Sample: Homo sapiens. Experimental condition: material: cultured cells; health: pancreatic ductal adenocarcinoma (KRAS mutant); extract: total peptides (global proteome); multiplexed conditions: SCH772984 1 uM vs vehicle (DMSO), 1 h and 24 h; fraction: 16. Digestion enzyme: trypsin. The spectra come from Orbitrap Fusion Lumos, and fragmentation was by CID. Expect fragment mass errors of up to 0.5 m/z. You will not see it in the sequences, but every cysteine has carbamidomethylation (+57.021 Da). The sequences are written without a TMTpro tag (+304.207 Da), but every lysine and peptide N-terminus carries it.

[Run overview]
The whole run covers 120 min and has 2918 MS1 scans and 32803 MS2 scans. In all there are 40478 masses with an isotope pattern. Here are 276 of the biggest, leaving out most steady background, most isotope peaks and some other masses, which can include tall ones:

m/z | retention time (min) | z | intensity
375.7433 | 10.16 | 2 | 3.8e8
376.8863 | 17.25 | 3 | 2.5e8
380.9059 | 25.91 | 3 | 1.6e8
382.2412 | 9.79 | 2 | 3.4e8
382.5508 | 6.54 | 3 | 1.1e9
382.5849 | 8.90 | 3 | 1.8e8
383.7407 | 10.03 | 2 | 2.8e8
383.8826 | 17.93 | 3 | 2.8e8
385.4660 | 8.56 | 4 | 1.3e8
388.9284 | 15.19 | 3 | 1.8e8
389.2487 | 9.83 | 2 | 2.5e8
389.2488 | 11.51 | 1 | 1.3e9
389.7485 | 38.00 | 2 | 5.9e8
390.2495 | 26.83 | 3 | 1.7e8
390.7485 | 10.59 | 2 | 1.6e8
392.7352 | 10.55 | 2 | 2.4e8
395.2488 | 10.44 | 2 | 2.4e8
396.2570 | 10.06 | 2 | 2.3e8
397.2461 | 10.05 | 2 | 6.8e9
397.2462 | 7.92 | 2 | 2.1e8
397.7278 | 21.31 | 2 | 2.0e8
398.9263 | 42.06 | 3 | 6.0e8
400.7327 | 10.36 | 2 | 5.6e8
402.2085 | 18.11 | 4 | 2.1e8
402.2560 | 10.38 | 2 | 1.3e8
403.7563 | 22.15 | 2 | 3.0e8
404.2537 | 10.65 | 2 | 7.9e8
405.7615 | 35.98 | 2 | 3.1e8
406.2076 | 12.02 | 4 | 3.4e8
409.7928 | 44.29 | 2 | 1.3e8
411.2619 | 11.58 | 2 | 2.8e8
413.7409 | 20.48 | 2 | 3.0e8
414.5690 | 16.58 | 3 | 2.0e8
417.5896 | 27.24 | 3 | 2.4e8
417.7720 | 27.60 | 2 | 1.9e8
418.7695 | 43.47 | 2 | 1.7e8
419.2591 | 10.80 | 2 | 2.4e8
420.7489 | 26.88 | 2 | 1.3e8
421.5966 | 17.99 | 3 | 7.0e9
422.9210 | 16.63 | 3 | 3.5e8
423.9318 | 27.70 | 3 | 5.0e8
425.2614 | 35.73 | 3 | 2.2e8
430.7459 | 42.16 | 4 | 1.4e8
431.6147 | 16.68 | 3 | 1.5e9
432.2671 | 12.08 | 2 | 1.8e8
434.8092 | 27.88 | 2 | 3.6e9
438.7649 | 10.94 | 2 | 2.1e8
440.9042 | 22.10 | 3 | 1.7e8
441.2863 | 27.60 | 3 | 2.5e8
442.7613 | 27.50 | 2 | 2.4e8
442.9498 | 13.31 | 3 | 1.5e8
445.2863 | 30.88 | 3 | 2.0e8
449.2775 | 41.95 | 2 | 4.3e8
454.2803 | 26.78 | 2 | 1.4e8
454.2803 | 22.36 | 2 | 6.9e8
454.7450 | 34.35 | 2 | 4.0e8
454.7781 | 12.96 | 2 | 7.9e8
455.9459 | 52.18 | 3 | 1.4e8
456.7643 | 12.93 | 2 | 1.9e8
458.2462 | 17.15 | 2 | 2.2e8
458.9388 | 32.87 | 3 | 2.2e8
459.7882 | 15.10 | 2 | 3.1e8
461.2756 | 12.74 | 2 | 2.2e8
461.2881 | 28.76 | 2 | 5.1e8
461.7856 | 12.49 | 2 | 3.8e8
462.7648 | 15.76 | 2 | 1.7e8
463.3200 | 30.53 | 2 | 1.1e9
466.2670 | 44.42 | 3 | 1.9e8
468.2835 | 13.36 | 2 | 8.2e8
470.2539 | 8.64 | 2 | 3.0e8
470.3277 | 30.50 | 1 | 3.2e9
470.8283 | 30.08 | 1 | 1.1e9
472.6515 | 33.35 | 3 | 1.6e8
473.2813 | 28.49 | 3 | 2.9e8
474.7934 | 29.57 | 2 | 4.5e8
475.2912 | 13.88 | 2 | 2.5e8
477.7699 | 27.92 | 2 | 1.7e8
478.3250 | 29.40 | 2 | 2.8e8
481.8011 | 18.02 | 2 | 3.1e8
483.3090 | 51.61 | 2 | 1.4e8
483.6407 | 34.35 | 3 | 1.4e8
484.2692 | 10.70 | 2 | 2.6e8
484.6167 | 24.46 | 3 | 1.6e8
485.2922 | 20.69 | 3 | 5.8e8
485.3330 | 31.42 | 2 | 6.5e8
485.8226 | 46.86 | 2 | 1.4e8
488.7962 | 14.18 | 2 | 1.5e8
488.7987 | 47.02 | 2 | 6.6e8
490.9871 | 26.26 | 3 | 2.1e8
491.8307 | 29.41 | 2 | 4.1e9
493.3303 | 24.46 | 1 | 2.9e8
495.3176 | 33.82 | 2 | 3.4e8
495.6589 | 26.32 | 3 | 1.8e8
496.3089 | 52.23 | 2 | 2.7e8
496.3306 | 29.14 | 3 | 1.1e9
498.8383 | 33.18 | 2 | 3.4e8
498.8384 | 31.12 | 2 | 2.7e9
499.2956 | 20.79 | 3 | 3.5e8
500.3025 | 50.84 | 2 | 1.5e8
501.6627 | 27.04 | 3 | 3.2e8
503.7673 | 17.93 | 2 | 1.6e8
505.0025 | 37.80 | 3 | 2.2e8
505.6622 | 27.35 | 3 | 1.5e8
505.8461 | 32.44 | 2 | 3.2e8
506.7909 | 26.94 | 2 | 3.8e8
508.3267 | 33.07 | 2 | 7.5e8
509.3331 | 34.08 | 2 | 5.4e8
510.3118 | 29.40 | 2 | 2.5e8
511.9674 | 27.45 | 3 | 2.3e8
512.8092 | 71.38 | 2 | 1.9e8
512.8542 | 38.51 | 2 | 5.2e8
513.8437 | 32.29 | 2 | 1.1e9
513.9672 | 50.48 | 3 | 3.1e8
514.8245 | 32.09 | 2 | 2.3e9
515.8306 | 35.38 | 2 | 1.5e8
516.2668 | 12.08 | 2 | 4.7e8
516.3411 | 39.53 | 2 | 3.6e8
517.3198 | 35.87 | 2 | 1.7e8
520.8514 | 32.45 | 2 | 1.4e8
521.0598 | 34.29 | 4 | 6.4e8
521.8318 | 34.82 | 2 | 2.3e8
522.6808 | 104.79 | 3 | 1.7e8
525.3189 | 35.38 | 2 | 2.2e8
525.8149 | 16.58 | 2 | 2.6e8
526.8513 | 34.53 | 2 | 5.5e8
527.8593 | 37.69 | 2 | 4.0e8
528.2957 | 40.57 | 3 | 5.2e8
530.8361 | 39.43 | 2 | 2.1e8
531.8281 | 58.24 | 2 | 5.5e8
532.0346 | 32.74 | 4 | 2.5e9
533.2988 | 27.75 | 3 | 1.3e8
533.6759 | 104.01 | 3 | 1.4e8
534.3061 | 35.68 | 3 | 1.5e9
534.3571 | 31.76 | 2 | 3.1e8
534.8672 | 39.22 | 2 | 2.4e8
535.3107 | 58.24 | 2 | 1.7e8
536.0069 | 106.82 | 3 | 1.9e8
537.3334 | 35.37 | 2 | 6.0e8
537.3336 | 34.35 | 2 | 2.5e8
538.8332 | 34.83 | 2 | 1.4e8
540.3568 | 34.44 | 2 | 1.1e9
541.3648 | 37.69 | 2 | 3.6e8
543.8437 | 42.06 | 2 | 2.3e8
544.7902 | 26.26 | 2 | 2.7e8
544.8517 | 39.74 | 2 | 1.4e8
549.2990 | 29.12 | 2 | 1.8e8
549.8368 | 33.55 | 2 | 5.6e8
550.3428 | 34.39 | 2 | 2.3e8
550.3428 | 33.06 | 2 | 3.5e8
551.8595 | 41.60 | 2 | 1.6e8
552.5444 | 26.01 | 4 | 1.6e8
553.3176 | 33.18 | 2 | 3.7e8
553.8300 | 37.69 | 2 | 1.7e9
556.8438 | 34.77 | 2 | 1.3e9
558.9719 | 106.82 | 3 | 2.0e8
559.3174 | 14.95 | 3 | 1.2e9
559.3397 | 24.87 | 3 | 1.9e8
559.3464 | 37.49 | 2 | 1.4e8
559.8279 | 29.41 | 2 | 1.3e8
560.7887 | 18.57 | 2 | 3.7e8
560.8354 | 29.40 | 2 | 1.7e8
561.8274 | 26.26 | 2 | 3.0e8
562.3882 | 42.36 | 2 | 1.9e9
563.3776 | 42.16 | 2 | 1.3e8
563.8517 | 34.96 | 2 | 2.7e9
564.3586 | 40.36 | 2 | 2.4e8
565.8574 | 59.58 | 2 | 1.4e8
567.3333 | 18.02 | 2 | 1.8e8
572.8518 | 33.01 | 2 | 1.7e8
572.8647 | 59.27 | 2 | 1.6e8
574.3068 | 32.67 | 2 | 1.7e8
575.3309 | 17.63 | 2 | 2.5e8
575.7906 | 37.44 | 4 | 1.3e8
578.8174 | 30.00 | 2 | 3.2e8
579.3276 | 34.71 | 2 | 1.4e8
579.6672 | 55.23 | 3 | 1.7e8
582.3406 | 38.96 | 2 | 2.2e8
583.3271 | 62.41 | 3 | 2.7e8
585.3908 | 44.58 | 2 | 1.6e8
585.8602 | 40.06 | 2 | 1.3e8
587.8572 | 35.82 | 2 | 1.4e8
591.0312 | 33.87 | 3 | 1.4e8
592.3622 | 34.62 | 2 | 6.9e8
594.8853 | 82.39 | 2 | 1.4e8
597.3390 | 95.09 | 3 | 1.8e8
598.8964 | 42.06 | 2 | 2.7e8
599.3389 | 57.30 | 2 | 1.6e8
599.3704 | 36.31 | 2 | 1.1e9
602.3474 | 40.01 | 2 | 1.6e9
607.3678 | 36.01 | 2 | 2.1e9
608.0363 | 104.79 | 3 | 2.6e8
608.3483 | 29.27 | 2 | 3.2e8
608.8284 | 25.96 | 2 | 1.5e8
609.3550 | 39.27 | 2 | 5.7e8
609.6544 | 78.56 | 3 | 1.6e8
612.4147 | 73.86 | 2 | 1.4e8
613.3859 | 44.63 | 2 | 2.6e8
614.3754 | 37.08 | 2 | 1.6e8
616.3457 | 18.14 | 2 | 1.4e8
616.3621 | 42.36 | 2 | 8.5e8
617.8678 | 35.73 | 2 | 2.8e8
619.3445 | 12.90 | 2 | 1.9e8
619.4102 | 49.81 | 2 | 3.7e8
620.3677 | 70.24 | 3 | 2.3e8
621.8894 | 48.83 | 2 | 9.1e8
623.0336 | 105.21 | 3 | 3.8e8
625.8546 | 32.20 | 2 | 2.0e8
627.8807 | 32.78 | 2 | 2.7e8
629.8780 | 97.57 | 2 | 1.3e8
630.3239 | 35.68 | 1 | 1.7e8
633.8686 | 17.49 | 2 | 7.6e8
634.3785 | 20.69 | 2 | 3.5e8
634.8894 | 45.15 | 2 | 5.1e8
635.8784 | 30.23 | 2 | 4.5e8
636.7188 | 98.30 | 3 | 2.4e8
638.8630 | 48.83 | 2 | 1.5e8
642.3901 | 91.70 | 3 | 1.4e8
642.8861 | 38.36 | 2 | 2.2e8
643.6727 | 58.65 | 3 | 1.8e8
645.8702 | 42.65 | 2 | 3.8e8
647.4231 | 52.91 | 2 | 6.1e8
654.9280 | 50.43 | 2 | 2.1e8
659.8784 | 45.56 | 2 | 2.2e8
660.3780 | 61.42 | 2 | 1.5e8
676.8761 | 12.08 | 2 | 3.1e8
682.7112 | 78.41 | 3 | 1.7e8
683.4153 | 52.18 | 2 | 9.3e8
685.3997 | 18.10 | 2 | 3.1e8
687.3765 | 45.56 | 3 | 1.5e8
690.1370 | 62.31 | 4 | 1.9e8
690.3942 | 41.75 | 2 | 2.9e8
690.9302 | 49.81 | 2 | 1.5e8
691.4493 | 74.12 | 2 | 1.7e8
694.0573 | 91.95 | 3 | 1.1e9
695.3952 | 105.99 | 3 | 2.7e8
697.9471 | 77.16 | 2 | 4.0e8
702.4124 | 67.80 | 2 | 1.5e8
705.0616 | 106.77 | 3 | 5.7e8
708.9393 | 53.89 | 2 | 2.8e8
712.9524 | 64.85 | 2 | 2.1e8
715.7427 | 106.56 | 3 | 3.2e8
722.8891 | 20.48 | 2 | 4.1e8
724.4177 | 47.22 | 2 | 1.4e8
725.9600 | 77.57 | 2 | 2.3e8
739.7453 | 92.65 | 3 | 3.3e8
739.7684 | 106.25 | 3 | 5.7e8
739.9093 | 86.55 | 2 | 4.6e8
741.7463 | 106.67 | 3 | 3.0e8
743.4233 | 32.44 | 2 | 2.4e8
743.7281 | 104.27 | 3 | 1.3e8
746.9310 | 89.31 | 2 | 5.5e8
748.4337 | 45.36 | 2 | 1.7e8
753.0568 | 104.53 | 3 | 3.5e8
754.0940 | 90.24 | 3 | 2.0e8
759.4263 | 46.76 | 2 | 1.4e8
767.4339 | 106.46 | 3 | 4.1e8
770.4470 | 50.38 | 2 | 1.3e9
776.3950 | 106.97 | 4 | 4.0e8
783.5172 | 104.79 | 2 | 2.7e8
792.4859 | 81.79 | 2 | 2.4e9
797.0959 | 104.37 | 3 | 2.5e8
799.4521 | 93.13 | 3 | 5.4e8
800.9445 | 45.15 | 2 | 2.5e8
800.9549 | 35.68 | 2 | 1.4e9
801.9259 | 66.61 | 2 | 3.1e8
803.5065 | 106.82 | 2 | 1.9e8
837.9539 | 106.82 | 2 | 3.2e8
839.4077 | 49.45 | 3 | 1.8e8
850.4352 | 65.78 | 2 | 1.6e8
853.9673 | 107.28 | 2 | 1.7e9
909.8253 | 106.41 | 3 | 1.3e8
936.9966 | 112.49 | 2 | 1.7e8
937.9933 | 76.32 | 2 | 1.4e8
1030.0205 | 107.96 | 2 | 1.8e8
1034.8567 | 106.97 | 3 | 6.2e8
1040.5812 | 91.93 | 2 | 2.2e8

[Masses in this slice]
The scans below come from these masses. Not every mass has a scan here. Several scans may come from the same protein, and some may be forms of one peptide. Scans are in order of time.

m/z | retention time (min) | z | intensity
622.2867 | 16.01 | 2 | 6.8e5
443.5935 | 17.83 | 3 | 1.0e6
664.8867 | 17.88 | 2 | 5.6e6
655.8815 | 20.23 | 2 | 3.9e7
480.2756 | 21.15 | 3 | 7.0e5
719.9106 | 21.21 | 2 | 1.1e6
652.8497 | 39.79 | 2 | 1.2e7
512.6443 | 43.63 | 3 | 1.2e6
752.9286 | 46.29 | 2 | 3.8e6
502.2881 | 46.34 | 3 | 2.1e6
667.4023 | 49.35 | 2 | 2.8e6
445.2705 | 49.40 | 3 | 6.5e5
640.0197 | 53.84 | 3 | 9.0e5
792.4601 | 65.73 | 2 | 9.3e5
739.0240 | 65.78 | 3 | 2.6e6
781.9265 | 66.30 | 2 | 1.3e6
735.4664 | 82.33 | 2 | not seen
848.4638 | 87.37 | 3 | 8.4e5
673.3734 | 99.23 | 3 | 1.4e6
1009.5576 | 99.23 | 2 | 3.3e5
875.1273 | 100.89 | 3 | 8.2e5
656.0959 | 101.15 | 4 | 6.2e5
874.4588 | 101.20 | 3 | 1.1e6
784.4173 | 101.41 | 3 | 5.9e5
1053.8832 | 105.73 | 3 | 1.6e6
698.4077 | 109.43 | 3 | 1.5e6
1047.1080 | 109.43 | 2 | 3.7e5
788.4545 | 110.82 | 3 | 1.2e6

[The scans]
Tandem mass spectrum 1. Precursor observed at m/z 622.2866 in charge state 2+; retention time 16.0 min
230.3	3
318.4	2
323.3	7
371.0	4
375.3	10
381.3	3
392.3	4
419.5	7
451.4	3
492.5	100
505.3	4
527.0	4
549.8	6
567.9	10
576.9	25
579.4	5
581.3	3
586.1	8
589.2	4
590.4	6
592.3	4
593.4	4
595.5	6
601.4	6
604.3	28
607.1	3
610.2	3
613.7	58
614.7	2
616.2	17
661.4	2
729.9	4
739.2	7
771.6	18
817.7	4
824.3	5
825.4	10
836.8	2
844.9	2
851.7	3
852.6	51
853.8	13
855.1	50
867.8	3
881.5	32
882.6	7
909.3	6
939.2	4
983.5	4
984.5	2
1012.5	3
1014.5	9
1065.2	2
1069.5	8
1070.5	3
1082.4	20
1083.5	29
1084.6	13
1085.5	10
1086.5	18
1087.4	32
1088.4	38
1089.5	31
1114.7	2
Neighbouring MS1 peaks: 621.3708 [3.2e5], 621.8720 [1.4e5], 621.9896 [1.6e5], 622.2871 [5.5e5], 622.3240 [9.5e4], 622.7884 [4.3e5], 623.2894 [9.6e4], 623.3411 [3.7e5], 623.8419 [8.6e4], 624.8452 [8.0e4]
What each peak is: 375.3 y3-NH3; 392.3 y3; 419.5 b1; 505.3 y4; 579.4 b2; 613.7 prec-H2O++; 739.2 b3; 825.4 y6; 852.6 b4; 1069.5 b6; 1070.5 b6 isotope
What it could be:
1. NCCIGCR (prob. 95%)

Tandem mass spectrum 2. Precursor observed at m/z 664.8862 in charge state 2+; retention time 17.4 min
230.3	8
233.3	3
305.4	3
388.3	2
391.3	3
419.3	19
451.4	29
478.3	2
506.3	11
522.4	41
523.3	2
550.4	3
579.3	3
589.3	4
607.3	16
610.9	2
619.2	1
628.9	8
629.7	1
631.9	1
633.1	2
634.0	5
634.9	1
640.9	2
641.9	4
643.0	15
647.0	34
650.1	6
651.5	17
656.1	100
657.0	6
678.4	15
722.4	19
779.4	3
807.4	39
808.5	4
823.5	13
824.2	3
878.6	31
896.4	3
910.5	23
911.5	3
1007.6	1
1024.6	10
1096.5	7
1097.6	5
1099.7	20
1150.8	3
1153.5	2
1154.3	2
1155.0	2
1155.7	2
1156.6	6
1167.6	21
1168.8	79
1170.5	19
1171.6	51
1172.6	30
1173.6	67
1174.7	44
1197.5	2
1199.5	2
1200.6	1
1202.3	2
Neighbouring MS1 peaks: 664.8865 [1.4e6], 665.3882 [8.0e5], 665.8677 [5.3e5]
What each peak is: 391.3 a1; 419.3 b1; 451.4 y1; 478.3 a2; 506.3 b2; 522.4 y2; 523.3 y2 isotope; 579.3 a3; 589.3 b3-H2O; 607.3 b3; 651.5 y3; 656.1 prec-H2O++; 678.4 b4; 722.4 y4; 779.4 a5; 807.4 b5; 808.5 b5 isotope; 823.5 y5; 878.6 b6; 910.5 y6; 911.5 y6 isotope
What it could be:
1. NSTAEAK (prob. 99%)

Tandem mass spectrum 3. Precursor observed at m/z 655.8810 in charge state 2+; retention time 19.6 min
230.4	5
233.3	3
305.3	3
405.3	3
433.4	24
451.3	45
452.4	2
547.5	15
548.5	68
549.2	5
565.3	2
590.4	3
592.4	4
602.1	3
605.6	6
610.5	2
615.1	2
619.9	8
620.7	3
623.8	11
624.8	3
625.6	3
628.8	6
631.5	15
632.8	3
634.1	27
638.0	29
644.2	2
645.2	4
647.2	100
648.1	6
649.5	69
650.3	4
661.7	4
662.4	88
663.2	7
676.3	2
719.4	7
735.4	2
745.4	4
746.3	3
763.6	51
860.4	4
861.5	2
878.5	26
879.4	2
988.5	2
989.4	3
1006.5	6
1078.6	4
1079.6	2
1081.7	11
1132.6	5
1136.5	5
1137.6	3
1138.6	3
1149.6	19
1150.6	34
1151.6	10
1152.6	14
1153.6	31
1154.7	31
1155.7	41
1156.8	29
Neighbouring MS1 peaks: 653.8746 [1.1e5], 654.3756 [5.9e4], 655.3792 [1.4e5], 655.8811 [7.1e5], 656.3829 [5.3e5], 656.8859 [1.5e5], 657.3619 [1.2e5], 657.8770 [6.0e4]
What each peak is: 405.3 a1; 433.4 b1; 451.3 y1; 452.4 y1 isotope; 548.5 y2 or b2; 647.2 prec-H2O++; 676.3 b4; 763.6 y5; 878.5 y6; 879.4 y6 isotope
What it could be:
1. QDAGSPK (prob. 40%)

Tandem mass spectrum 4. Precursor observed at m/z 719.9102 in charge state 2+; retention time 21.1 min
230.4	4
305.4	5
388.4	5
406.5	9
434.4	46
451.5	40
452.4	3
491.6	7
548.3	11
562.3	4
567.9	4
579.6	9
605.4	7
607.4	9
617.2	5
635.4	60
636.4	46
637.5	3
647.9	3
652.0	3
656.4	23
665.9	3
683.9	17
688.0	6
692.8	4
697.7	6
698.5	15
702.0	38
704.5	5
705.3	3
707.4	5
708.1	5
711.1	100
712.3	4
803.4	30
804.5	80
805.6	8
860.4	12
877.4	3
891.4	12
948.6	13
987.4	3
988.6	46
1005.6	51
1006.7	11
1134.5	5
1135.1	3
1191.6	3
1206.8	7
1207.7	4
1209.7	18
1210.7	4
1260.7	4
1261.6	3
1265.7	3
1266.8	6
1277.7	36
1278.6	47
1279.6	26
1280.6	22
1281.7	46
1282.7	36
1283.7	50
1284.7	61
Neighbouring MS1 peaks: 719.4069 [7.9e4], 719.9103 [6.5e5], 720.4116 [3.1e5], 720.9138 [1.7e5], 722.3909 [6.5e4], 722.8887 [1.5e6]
What each peak is: 434.4 b1; 451.5 y1; 452.4 y1 isotope; 548.3 b3; 562.3 y2-NH3; 607.4 a4; 635.4 b4; 704.5 a5; 707.4 y4; 711.1 prec-H2O++; 803.4 b6; 804.5 y5; 805.6 y5 isotope; 860.4 b7; 891.4 y6; 948.6 y7; 988.6 b8; 1005.6 y8; 1006.7 y8 isotope
What it could be:
1. EGGSPAGQK (prob. 99%)

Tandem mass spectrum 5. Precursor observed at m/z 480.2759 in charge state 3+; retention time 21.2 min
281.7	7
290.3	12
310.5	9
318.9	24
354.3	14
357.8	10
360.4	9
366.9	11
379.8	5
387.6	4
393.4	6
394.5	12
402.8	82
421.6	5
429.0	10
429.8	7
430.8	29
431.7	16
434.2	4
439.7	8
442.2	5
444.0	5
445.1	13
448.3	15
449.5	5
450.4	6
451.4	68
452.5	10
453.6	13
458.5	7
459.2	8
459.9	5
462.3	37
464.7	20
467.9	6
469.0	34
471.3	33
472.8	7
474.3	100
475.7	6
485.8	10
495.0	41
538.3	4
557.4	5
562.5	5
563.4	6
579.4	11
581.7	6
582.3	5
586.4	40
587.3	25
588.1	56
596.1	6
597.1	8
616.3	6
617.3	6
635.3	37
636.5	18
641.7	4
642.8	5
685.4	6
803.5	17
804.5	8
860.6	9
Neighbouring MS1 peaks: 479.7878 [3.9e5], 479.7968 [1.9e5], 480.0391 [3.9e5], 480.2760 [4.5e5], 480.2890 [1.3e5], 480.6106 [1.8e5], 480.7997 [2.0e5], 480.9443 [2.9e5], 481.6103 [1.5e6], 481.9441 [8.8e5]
Same neutral mass as scan 4, in a different charge state and at about the same time. The peaks in common include scan 4's b4, b6 and y1.
What each peak is: 290.3 y2++; 354.3 y4++; 357.8 b5-H2O++; 366.9 b5++; 430.8 b7++; 451.4 y1; 452.5 y1 isotope; 474.3 prec-H2O+++; 485.8 b8-H2O++; 495.0 b8++; 579.4 y2; 635.3 b4; 803.5 b6
What it could be:
1. EGGSPAGQK (prob. 99%)

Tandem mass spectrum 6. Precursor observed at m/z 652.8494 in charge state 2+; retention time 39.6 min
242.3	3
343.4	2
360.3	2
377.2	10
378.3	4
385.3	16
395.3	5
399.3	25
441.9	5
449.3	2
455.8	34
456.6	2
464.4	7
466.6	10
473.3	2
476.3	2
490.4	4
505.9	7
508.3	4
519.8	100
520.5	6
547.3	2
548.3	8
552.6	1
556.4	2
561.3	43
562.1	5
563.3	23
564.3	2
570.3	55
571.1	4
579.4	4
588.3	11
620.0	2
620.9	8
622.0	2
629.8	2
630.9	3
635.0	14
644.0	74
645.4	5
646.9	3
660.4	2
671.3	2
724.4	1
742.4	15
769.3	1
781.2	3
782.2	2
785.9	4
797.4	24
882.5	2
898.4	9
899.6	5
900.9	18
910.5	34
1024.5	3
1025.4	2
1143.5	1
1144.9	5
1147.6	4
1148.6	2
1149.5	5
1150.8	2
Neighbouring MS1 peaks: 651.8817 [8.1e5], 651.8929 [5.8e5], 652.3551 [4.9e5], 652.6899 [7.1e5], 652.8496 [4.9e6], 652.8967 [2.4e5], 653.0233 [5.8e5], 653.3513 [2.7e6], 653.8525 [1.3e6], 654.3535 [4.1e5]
What each peak is: -
What it could be: no confident match

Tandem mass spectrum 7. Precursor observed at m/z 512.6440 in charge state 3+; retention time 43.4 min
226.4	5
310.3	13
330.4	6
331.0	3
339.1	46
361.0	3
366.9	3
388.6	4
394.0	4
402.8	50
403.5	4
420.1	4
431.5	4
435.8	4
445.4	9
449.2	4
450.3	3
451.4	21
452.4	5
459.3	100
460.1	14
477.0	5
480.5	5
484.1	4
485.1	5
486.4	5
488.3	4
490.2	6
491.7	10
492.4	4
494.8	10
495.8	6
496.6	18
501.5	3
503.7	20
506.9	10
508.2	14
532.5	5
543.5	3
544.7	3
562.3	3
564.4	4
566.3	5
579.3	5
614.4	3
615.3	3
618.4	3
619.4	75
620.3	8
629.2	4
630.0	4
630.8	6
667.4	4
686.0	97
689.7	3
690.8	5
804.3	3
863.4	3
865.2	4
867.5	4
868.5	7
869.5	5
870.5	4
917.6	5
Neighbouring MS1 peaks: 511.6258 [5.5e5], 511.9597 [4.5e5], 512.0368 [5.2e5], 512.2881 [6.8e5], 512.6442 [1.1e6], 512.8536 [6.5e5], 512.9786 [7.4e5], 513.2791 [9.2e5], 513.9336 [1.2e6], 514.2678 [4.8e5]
What each peak is: 310.3 y3++; 366.9 y4++; 402.8 b4++; 451.4 y1; 452.4 y1 isotope; 459.3 b5++; 506.9 prec-H2O+++; 508.2 b6++; 562.3 b2-H2O; 619.4 y3; 620.3 y3 isotope; 667.4 b3; 804.3 b4; 917.6 b5
What it could be:
1. QFSHIPAK (prob. 55%)

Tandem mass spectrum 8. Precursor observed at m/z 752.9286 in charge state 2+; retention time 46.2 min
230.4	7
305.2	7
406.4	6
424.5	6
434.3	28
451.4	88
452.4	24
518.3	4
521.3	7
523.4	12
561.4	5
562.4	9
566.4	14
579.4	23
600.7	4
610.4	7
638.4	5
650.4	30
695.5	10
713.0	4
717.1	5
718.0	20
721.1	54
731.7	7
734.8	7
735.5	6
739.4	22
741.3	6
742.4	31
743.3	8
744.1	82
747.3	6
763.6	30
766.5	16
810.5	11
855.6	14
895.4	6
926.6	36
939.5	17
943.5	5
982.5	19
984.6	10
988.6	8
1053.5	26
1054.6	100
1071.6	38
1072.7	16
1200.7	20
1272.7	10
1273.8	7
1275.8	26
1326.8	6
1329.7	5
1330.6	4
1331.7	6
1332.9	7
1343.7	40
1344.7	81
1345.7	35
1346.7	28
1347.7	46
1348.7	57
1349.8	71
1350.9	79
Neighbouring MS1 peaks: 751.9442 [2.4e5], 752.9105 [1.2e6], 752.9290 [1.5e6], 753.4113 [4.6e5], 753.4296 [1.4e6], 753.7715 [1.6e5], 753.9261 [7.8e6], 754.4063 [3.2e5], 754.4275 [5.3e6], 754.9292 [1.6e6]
What each peak is: 406.4 a1; 434.3 b1; 451.4 y1; 452.4 y1 isotope; 521.3 b2; 561.4 y2-H2O; 562.4 y2-NH3; 579.4 y2; 650.4 b3; 735.5 a4; 742.4 y3; 743.3 y3 isotope; 744.1 prec-H2O++; 763.6 b4; 855.6 y4; 926.6 b5; 984.6 y5; 1054.6 b6; 1071.6 y6; 1072.7 y6 isotope
What it could be:
1. ESELYQK (prob. 99%)

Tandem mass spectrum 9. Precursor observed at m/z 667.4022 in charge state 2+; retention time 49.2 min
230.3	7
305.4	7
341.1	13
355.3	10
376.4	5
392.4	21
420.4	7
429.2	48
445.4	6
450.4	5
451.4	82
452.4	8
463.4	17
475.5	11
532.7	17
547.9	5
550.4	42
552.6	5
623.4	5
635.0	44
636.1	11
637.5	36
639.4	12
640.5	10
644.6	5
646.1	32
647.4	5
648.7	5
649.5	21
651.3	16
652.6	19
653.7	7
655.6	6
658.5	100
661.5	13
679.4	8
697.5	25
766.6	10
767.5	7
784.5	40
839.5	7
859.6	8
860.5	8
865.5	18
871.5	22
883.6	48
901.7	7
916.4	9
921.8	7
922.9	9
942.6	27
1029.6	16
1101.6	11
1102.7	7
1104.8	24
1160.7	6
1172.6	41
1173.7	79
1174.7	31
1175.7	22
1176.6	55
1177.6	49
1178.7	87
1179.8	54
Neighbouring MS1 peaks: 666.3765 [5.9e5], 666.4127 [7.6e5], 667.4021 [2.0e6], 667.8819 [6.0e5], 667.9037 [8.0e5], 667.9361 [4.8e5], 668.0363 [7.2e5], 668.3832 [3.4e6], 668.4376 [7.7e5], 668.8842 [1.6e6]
What each peak is: 392.4 b1; 445.4 b2-H2O; 451.4 y1; 452.4 y1 isotope; 463.4 b2; 550.4 y2 or b3; 637.5 y3; 658.5 prec-H2O++; 679.4 b4-H2O; 697.5 b4; 784.5 y4; 865.5 b6-H2O; 871.5 y5; 883.6 b6; 942.6 y6
What it could be:
1. SASFSVK (prob. 99%)

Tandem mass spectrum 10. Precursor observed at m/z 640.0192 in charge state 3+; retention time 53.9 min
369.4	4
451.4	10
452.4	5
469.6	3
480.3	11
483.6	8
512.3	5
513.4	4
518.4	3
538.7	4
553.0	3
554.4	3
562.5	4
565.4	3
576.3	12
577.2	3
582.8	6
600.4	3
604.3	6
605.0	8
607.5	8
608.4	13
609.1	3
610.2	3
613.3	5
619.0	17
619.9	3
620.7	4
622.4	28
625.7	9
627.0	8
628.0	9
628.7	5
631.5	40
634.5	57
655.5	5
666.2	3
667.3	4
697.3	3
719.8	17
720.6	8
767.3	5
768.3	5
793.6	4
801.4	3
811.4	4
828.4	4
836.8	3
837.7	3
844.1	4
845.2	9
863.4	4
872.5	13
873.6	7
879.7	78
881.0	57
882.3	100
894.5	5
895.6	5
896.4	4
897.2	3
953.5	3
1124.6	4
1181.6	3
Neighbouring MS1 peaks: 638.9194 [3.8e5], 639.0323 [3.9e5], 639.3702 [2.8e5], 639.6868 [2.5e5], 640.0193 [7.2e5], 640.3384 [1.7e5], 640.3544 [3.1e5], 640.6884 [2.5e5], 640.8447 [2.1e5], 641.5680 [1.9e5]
What each peak is: 480.3 y4; 576.3 b4++; 627.0 b5++; 655.5 b6++; 666.2 y6; 719.8 b7++; 767.3 y7; 793.6 b8++; 872.5 b10++; 953.5 y8; 1181.6 y10
What it could be:
1. KNNWTGEFSAR (prob. 99%)

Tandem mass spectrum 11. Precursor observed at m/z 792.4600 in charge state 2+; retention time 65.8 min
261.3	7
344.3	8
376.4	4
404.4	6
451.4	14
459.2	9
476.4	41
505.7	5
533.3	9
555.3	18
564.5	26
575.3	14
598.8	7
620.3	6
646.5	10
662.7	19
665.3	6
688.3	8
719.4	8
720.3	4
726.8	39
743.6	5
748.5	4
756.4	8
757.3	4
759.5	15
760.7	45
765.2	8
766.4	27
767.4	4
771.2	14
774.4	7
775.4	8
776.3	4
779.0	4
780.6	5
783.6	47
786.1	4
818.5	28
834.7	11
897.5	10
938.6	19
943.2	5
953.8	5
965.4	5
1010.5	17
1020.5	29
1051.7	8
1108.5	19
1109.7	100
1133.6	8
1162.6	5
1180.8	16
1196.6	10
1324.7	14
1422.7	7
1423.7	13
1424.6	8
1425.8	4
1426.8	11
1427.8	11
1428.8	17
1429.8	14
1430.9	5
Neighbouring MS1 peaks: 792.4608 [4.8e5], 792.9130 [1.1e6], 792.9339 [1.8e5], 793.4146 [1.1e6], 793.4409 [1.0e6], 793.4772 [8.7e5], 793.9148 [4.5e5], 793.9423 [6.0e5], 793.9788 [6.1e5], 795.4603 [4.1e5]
What each peak is: 376.4 a1; 404.4 b1; 451.4 y1; 533.3 b2; 564.5 y2; 646.5 b3; 748.5 y4-H2O; 766.4 y4; 767.4 y4 isotope; 783.6 prec-H2O++; 818.5 b5; 938.6 y6; 1020.5 b7; 1051.7 y7; 1133.6 b8; 1162.6 y8-H2O; 1180.8 y8
What it could be:
1. VELGDSDLK (prob. 99%)

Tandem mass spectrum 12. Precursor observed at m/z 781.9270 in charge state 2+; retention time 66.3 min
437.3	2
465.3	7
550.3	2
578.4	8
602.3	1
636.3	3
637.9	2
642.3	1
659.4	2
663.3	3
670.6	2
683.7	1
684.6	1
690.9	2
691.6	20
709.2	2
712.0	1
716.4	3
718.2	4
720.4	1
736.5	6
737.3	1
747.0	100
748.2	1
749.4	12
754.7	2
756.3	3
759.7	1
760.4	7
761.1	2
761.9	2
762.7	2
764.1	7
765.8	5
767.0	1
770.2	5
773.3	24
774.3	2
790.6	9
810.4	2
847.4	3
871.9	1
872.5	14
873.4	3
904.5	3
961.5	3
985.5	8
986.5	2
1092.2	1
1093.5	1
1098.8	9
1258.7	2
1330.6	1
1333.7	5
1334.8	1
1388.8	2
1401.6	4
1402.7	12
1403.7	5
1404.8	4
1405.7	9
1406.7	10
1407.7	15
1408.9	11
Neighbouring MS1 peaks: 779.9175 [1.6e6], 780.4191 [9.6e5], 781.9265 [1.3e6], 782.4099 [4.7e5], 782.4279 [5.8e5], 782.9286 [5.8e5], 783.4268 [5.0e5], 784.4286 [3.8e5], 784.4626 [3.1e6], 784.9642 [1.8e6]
What each peak is: 465.3 b1; 550.3 a2; 578.4 b2; 659.4 y6; 691.6 b3; 716.4 y7; 756.3 y8-NH3; 773.3 prec-H2O++; 790.6 b4; 847.4 b5; 872.5 y9; 873.4 y9 isotope; 904.5 b6; 961.5 b7; 985.5 y10; 986.5 y10 isotope; 1098.8 y11; 1388.8 b11
What it could be:
1. CLIVGGGPCGLR (prob. 99%)

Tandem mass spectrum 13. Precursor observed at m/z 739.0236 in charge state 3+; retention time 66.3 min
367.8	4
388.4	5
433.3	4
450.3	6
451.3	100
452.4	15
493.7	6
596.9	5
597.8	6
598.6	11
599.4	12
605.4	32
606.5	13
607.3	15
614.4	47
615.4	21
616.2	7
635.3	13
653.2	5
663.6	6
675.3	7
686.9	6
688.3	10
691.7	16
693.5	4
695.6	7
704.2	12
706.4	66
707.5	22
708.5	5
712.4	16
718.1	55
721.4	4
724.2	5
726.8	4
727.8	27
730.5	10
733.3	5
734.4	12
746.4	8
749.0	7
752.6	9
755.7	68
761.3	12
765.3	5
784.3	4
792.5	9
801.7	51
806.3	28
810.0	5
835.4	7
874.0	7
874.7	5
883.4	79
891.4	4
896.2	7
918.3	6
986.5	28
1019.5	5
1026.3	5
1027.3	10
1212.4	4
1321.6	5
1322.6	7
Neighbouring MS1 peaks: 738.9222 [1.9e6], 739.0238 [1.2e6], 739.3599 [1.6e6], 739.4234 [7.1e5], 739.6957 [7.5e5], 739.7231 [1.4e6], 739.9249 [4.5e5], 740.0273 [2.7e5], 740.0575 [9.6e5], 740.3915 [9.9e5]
What each peak is: 451.3 y1; 452.4 y1 isotope; 605.4 b3; 606.5 b3 isotope; 614.4 y2; 615.4 y2 isotope; 688.3 b4-H2O; 706.4 b4; 707.5 b4 isotope; 727.8 b10++; 746.4 y9-H2O++; 755.7 y9++; 761.3 y3; 792.5 b11-H2O++; 801.7 b11++; 806.3 y10++; 874.0 b12-H2O++; 1019.5 y5
What it could be:
1. NSVTPDMM[Oxidation]EEM[Oxidation]YK (prob. 55%)
2. NSVTPDM[Oxidation]MEEM[Oxidation]YK (prob. 45%)

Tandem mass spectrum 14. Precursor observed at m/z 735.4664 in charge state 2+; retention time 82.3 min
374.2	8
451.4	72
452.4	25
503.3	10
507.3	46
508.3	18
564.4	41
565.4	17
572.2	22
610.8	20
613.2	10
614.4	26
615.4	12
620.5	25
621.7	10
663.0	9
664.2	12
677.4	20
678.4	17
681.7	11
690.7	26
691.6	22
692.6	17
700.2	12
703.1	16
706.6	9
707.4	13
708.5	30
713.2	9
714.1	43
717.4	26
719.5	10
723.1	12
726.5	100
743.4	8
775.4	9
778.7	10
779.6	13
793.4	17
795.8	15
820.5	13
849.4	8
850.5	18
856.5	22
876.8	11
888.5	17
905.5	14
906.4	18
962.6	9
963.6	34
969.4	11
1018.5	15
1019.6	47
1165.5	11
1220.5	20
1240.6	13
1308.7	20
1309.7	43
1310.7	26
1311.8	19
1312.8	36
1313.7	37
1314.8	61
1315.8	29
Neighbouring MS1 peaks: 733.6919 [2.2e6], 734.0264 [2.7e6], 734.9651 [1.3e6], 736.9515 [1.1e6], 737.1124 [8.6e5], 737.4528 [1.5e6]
What each peak is: 451.4 y1; 564.4 y2; 677.4 y3; 726.5 prec-H2O++; 775.4 b4-H2O or y4-NH3; 793.4 b4; 888.5 b5-H2O or y5-NH3; 905.5 y5; 906.4 b5; 1018.5 y6; 1019.6 b6
What it could be:
1. M[Oxidation]ILDLLK (prob. 85%)
2. M[Oxidation]LLDILK (prob. 15%)

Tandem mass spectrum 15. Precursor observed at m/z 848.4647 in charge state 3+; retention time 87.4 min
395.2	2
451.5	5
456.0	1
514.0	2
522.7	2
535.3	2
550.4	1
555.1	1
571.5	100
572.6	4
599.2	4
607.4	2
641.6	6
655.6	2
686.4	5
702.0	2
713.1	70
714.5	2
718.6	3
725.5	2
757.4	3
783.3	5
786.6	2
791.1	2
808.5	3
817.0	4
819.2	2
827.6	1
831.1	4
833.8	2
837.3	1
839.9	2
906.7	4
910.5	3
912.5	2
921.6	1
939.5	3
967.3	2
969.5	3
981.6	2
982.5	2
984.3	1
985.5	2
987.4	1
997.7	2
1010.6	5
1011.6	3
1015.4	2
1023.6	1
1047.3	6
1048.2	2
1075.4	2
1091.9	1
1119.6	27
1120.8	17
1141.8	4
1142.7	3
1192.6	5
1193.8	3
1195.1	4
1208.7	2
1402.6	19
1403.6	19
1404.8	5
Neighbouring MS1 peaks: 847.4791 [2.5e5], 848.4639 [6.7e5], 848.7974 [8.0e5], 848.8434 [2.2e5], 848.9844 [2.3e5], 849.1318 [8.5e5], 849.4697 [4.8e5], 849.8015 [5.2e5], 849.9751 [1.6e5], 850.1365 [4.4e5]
What each peak is: 571.5 b7++; 713.1 b10++; 808.5 y7; 1010.6 b16++; 1075.4 b17++; 1119.6 y10; 1120.8 y10 isotope; 1141.8 b7; 1142.7 b7 isotope; 1402.6 y13; 1403.6 y13 isotope
What it could be:
1. ERPIILDPADPTLNVAEGYR (prob. 90%)

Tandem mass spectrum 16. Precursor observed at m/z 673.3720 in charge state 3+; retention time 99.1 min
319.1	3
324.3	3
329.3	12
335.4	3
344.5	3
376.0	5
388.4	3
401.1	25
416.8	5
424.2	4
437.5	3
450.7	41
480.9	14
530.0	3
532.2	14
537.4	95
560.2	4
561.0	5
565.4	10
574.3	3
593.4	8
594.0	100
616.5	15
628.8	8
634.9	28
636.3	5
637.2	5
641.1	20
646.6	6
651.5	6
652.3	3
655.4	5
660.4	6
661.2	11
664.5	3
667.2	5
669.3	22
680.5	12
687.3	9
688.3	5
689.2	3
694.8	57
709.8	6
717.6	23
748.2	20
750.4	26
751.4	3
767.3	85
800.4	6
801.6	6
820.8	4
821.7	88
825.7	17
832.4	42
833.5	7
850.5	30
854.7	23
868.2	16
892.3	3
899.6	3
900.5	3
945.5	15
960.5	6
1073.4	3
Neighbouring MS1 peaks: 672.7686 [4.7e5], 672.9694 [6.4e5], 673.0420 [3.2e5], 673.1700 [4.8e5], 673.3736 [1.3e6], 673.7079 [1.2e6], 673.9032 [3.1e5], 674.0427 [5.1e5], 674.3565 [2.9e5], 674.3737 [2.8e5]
What each peak is: 329.3 y3; 416.8 y7++; 480.9 b6++; 530.0 y9++; 537.4 b7++; 594.0 b8++; 634.9 y11++; 669.3 y6; 750.4 b4; 751.4 b4 isotope; 832.4 y7; 833.5 y7 isotope; 945.5 y8; 960.5 b6
What it could be:
1. M[Oxidation]ANIPLLLYPQDGPR (prob. 99%)

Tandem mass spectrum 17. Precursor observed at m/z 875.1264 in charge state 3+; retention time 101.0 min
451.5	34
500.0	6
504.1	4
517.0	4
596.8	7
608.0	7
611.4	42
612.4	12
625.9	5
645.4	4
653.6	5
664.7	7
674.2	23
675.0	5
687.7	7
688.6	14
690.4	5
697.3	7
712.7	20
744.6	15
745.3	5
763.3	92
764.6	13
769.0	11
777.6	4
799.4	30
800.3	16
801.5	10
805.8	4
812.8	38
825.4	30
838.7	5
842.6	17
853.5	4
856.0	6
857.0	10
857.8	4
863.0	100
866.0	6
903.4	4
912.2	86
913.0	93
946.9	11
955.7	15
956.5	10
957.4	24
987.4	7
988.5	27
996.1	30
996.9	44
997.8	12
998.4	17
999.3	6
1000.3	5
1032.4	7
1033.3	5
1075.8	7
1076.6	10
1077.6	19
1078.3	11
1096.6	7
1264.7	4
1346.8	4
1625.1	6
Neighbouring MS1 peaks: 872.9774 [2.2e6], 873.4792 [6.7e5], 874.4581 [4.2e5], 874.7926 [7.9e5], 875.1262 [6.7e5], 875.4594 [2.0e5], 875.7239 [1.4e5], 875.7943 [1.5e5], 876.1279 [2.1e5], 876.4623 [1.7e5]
What each peak is: 451.5 y1; 500.0 y6++; 504.1 b2; 611.4 y2; 612.4 y2 isotope; 712.7 y3; 744.6 y10++; 763.3 b11++; 799.4 y4; 800.3 y4 isotope; 812.8 b12++; 853.5 y5-NH3; 903.4 b14-H2O++; 912.2 b14++; 946.9 b15-H2O++; 988.5 b7; 996.1 y15++; 998.4 y6; 999.3 y6 isotope; 1077.6 b17-H2O++; 1264.7 b9
What it could be:
1. QAQAGQ[Deamidated]VFENFVQASTCK with an M+1 precursor (prob. 30%)
2. QAQAGQVFENFVQASTCK with an M+2 precursor (prob. 25%)
3. QAQ[Deamidated]AGQVFENFVQASTCK with an M+1 precursor (prob. 15%)
4. Q[Deamidated]AQAGQVFENFVQASTCK with an M+1 precursor (prob. 10%)

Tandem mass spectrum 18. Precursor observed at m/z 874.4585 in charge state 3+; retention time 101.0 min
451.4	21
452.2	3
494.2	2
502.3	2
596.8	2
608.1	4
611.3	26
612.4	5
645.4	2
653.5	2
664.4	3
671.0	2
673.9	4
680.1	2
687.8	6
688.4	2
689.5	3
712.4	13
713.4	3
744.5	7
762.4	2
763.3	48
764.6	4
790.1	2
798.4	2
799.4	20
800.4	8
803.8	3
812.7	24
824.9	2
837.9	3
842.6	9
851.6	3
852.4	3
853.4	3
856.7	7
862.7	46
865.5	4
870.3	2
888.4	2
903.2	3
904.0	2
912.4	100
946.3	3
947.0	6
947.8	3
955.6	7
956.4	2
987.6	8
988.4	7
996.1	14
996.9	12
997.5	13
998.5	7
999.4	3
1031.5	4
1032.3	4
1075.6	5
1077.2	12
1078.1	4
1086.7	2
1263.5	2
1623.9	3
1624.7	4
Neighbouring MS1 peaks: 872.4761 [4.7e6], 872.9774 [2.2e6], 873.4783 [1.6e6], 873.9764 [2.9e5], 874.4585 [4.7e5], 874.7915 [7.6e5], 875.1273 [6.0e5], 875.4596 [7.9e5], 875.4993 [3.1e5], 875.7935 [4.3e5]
What each peak is: 451.4 y1; 452.2 y1 isotope; 611.3 y2; 612.4 y2 isotope; 689.5 b10++; 712.4 y3; 713.4 y3 isotope; 744.5 y10++; 763.3 b11++; 799.4 y4; 800.4 y4 isotope; 812.7 b12++; 852.4 y5-H2O; 853.4 y5-NH3; 888.4 b6; 912.4 b14++; 955.6 b15++; 987.6 b7; 1077.2 b17-H2O++; 1263.5 b9; 1623.9 b12; 1624.7 b12 isotope
What it could be:
1. QAQAGQVFENFVQASTCK (prob. 99%)

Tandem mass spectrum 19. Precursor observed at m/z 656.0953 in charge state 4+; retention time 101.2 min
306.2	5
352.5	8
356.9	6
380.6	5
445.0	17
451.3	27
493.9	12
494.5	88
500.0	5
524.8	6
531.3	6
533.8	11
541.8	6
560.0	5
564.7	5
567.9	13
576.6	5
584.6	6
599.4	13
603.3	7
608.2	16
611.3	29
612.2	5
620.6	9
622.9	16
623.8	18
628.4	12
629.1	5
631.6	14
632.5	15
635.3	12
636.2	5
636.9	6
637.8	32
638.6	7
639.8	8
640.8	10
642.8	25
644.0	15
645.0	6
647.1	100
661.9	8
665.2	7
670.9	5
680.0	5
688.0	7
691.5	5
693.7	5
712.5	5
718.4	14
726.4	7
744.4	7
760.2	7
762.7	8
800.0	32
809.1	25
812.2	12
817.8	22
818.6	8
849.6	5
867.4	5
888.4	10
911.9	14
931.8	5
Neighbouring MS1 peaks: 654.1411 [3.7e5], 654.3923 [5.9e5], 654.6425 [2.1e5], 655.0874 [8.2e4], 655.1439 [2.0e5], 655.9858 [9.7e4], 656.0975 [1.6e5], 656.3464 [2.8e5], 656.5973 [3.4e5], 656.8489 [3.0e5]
Same neutral mass as scan 18, at another charge and at about the same time. Recurring here: scan 18's b6, b14++, y1, y2, y3 and y10++.
What each peak is: 451.3 y1; 494.5 b7++; 611.3 y2; 612.2 y2 isotope; 622.9 y8++; 632.5 b9++ or b3; 680.0 y9++; 712.5 y3; 744.4 y10++; 817.8 y11++; 888.4 b6; 911.9 b14++
What it could be:
1. QAQAGQVFENFVQASTCK (prob. 99%)

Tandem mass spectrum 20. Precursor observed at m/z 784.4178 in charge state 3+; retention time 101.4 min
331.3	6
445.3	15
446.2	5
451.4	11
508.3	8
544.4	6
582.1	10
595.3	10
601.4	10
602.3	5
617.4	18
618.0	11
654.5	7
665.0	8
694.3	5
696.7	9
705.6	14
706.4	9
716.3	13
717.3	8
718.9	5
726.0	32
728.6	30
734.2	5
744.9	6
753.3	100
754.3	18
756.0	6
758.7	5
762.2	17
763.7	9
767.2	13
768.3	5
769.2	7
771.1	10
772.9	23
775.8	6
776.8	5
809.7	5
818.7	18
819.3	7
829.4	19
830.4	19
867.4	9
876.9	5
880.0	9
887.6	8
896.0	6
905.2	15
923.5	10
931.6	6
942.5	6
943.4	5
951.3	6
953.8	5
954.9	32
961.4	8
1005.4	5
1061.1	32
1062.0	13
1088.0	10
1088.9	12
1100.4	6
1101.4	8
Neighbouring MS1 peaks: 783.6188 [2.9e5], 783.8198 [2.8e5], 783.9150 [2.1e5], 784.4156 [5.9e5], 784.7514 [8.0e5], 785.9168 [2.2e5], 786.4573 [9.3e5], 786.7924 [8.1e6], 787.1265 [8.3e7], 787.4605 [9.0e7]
What each peak is: 445.3 y4; 446.2 y4 isotope; 544.4 y5; 601.4 y6; 705.6 b11++; 716.3 y7; 753.3 b4; 754.3 b4 isotope; 762.2 b12++; 818.7 b13++; 829.4 y8; 942.5 y9; 943.4 y9 isotope; 961.4 b6-NH3; 1088.9 b19++; 1100.4 y11
What it could be:
1. MVSMPQTTAGTILDGVNVGR (prob. 90%)

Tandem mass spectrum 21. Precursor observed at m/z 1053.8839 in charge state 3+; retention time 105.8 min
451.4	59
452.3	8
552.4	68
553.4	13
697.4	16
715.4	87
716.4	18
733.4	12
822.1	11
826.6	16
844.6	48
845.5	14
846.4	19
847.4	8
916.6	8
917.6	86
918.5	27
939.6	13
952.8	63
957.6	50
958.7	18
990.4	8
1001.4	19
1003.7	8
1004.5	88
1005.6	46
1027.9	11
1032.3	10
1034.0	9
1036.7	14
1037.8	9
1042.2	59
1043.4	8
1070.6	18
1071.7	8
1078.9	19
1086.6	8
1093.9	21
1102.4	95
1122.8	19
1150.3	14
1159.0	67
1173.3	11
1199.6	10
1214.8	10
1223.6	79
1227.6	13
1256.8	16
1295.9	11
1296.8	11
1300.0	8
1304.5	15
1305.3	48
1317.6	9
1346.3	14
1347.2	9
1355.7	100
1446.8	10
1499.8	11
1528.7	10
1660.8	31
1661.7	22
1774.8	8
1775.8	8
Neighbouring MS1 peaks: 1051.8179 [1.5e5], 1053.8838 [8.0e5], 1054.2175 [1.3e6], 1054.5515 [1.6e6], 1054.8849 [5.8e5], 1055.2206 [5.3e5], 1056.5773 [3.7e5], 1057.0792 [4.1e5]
What each peak is: 451.4 y1; 452.3 y1 isotope; 552.4 y2; 553.4 y2 isotope; 697.4 y3-H2O; 715.4 y3; 716.4 y3 isotope; 733.4 b3; 822.1 b12-H2O++; 826.6 y4-H2O; 844.6 y4; 845.5 y4 isotope; 846.4 b4; 847.4 b4 isotope; 917.6 b5; 918.5 b5 isotope; 939.6 y5-H2O; 952.8 b14++; 957.6 y5; 958.7 y5 isotope; 1004.5 b6; 1005.6 b6 isotope; 1036.7 b16-H2O++; 1070.6 y6; 1071.7 y6 isotope; 1078.9 y16++; 1102.4 b17++; 1159.0 b18++; 1199.6 y7; 1256.8 y8; 1295.9 b20-H2O++; 1304.5 b20++; 1317.6 b9; 1346.3 b21-H2O++; 1355.7 b21++; 1446.8 b10; 1499.8 y10; 1660.8 b12; 1661.7 b12 isotope; 1774.8 b13; 1775.8 b13 isotope
What it could be:
1. QWNLASPSEETLNEGEILEYTK (prob. 99%)

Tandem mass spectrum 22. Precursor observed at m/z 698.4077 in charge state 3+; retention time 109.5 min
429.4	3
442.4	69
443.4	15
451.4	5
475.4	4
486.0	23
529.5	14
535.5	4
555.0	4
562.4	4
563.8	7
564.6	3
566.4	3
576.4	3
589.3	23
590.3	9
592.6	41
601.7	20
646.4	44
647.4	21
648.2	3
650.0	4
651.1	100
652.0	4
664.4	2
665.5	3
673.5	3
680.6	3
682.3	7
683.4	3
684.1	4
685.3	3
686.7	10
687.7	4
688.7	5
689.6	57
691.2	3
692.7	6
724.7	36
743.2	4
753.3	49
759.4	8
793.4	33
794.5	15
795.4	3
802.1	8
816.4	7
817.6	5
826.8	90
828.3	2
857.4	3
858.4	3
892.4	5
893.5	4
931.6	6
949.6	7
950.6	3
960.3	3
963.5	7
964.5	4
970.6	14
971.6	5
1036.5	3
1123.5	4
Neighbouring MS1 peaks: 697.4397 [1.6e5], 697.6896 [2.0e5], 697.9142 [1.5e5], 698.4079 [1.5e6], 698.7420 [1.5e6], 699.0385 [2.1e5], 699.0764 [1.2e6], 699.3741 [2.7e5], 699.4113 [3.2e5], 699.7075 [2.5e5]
What each peak is: 442.4 y4; 443.4 y4 isotope; 475.4 y9++; 486.0 b7++; 529.5 b8++; 562.4 y11++; 576.4 b3; 589.3 y5; 590.3 y5 isotope; 592.6 b10-H2O++; 601.7 b10++; 646.4 y6; 647.4 y6 isotope; 651.1 b11++; 689.6 b4; 724.7 b12++; 753.3 b13++; 759.4 y15++; 793.4 y7; 794.5 y7 isotope; 826.8 b14++; 892.4 y8; 949.6 y9; 950.6 y9 isotope; 970.6 b7; 971.6 b7 isotope; 1036.5 y10; 1123.5 y11
What it could be:
1. SIAIPAISSGVFGFPLGR (prob. 99%)

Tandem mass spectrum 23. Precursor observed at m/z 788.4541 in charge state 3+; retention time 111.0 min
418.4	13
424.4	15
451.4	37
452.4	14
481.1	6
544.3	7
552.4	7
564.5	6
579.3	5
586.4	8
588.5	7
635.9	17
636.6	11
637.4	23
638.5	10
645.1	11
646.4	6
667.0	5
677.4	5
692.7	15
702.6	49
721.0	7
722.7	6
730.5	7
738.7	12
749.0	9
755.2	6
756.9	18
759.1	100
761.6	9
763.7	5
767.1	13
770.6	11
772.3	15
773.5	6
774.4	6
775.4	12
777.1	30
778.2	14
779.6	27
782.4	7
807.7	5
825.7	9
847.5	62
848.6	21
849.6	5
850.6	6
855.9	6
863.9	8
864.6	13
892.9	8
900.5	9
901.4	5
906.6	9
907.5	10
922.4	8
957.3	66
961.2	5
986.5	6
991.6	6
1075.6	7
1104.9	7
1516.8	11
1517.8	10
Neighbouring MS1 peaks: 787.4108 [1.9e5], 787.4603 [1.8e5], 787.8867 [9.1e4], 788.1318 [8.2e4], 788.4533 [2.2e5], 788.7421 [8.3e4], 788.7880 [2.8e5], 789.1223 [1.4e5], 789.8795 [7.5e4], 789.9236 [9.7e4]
What each peak is: 418.4 b1; 424.4 y4++; 451.4 y1; 452.4 y1 isotope; 579.3 b8-H2O++; 586.4 b3; 588.5 b8++; 635.9 b9-H2O++; 637.4 y2; 645.1 b9++; 702.6 b10++; 759.1 b11++; 782.4 prec-H2O+++; 847.5 y4; 848.6 y4 isotope; 863.9 b13++; 957.3 b14++; 1075.6 y6; 1516.8 b11; 1517.8 b11 isotope
What it could be:
1. LPAPFEESLDLPLWK (prob. 99%)

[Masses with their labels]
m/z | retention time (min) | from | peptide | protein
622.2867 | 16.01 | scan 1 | NCCIGCR | POLD1
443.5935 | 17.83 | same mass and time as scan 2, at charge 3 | NSTAEAK | MICAL2
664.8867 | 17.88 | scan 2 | NSTAEAK | MICAL2
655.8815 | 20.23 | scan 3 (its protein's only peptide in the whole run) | QDAGSPK (only a guess) | MUC19 (or a close relative), if the peptide is right (rests on one peptide)
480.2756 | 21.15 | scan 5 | EGGSPAGQK | PARP14
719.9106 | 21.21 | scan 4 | EGGSPAGQK | PARP14
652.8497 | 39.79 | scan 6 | unassigned | -
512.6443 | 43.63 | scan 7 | QFSHIPAK (uncertain) | CAMSAP2, if the peptide is right
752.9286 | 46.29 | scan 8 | ESELYQK | POLD1
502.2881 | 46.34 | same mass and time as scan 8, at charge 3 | ESELYQK | POLD1
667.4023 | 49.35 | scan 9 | SASFSVK | CAMSAP2
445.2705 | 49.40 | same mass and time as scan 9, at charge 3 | SASFSVK | CAMSAP2
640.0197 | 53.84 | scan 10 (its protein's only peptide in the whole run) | KNNWTGEFSAR | BABAM2 (rests on one peptide)
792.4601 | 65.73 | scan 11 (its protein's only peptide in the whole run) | VELGDSDLK | NFRKB (rests on one peptide)
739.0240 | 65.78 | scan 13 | NSVTPDMM[Oxidation]EEM[Oxidation]YK (site uncertain) | RPL5
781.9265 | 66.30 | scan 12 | CLIVGGGPCGLR | MICAL2
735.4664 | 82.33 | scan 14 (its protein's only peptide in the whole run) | M[Oxidation]ILDLLK | PDCD4 (or a close relative) (rests on one peptide)
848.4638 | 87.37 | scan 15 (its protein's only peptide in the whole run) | ERPIILDPADPTLNVAEGYR | OASL (rests on one peptide)
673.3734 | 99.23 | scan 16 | M[Oxidation]ANIPLLLYPQDGPR | PSAP
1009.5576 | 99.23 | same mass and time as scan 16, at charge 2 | M[Oxidation]ANIPLLLYPQDGPR | PSAP
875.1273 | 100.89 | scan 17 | QAQAGQ[Deamidated]VFENFVQASTCK with an M+1 precursor (uncertain) | MICAL2
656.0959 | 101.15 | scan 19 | QAQAGQVFENFVQASTCK | MICAL2
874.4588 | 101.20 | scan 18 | QAQAGQVFENFVQASTCK | MICAL2
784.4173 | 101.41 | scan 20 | MVSMPQTTAGTILDGVNVGR | SVIL
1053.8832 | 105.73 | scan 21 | QWNLASPSEETLNEGEILEYTK | CAMSAP2
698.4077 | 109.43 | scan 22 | SIAIPAISSGVFGFPLGR | PARP14
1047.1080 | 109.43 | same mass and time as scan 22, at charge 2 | SIAIPAISSGVFGFPLGR | PARP14
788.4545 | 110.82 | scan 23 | LPAPFEESLDLPLWK | PARP14

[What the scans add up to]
- Scans 1 and 8: 2 peptides of DNA polymerase delta catalytic subunit (POLD1, P28340). These scans cover residues 1010-1016 and 1033-1039 of its 1107 residues.
- Scans 2, 12, 17, 18 and 19: 3 peptides of [F-actin]-monooxygenase MICAL2 (MICAL2, O94851). These scans cover residues 9-26, 89-100 and 253-259 of its 1957 residues.
- Scans 4, 5, 22 and 23: 3 peptides of Protein mono-ADP-ribosyltransferase PARP14 (PARP14, Q460N5). These scans cover residues 318-332, 783-791 and 915-932 of its 1801 residues.
- Scans 9 and 21: 2 peptides of Calmodulin-regulated spectrin-associated protein 2 (CAMSAP2, Q08AD1). These scans cover residues 872-893 and 978-984 of its 1489 residues. Scan 7 may belong here too.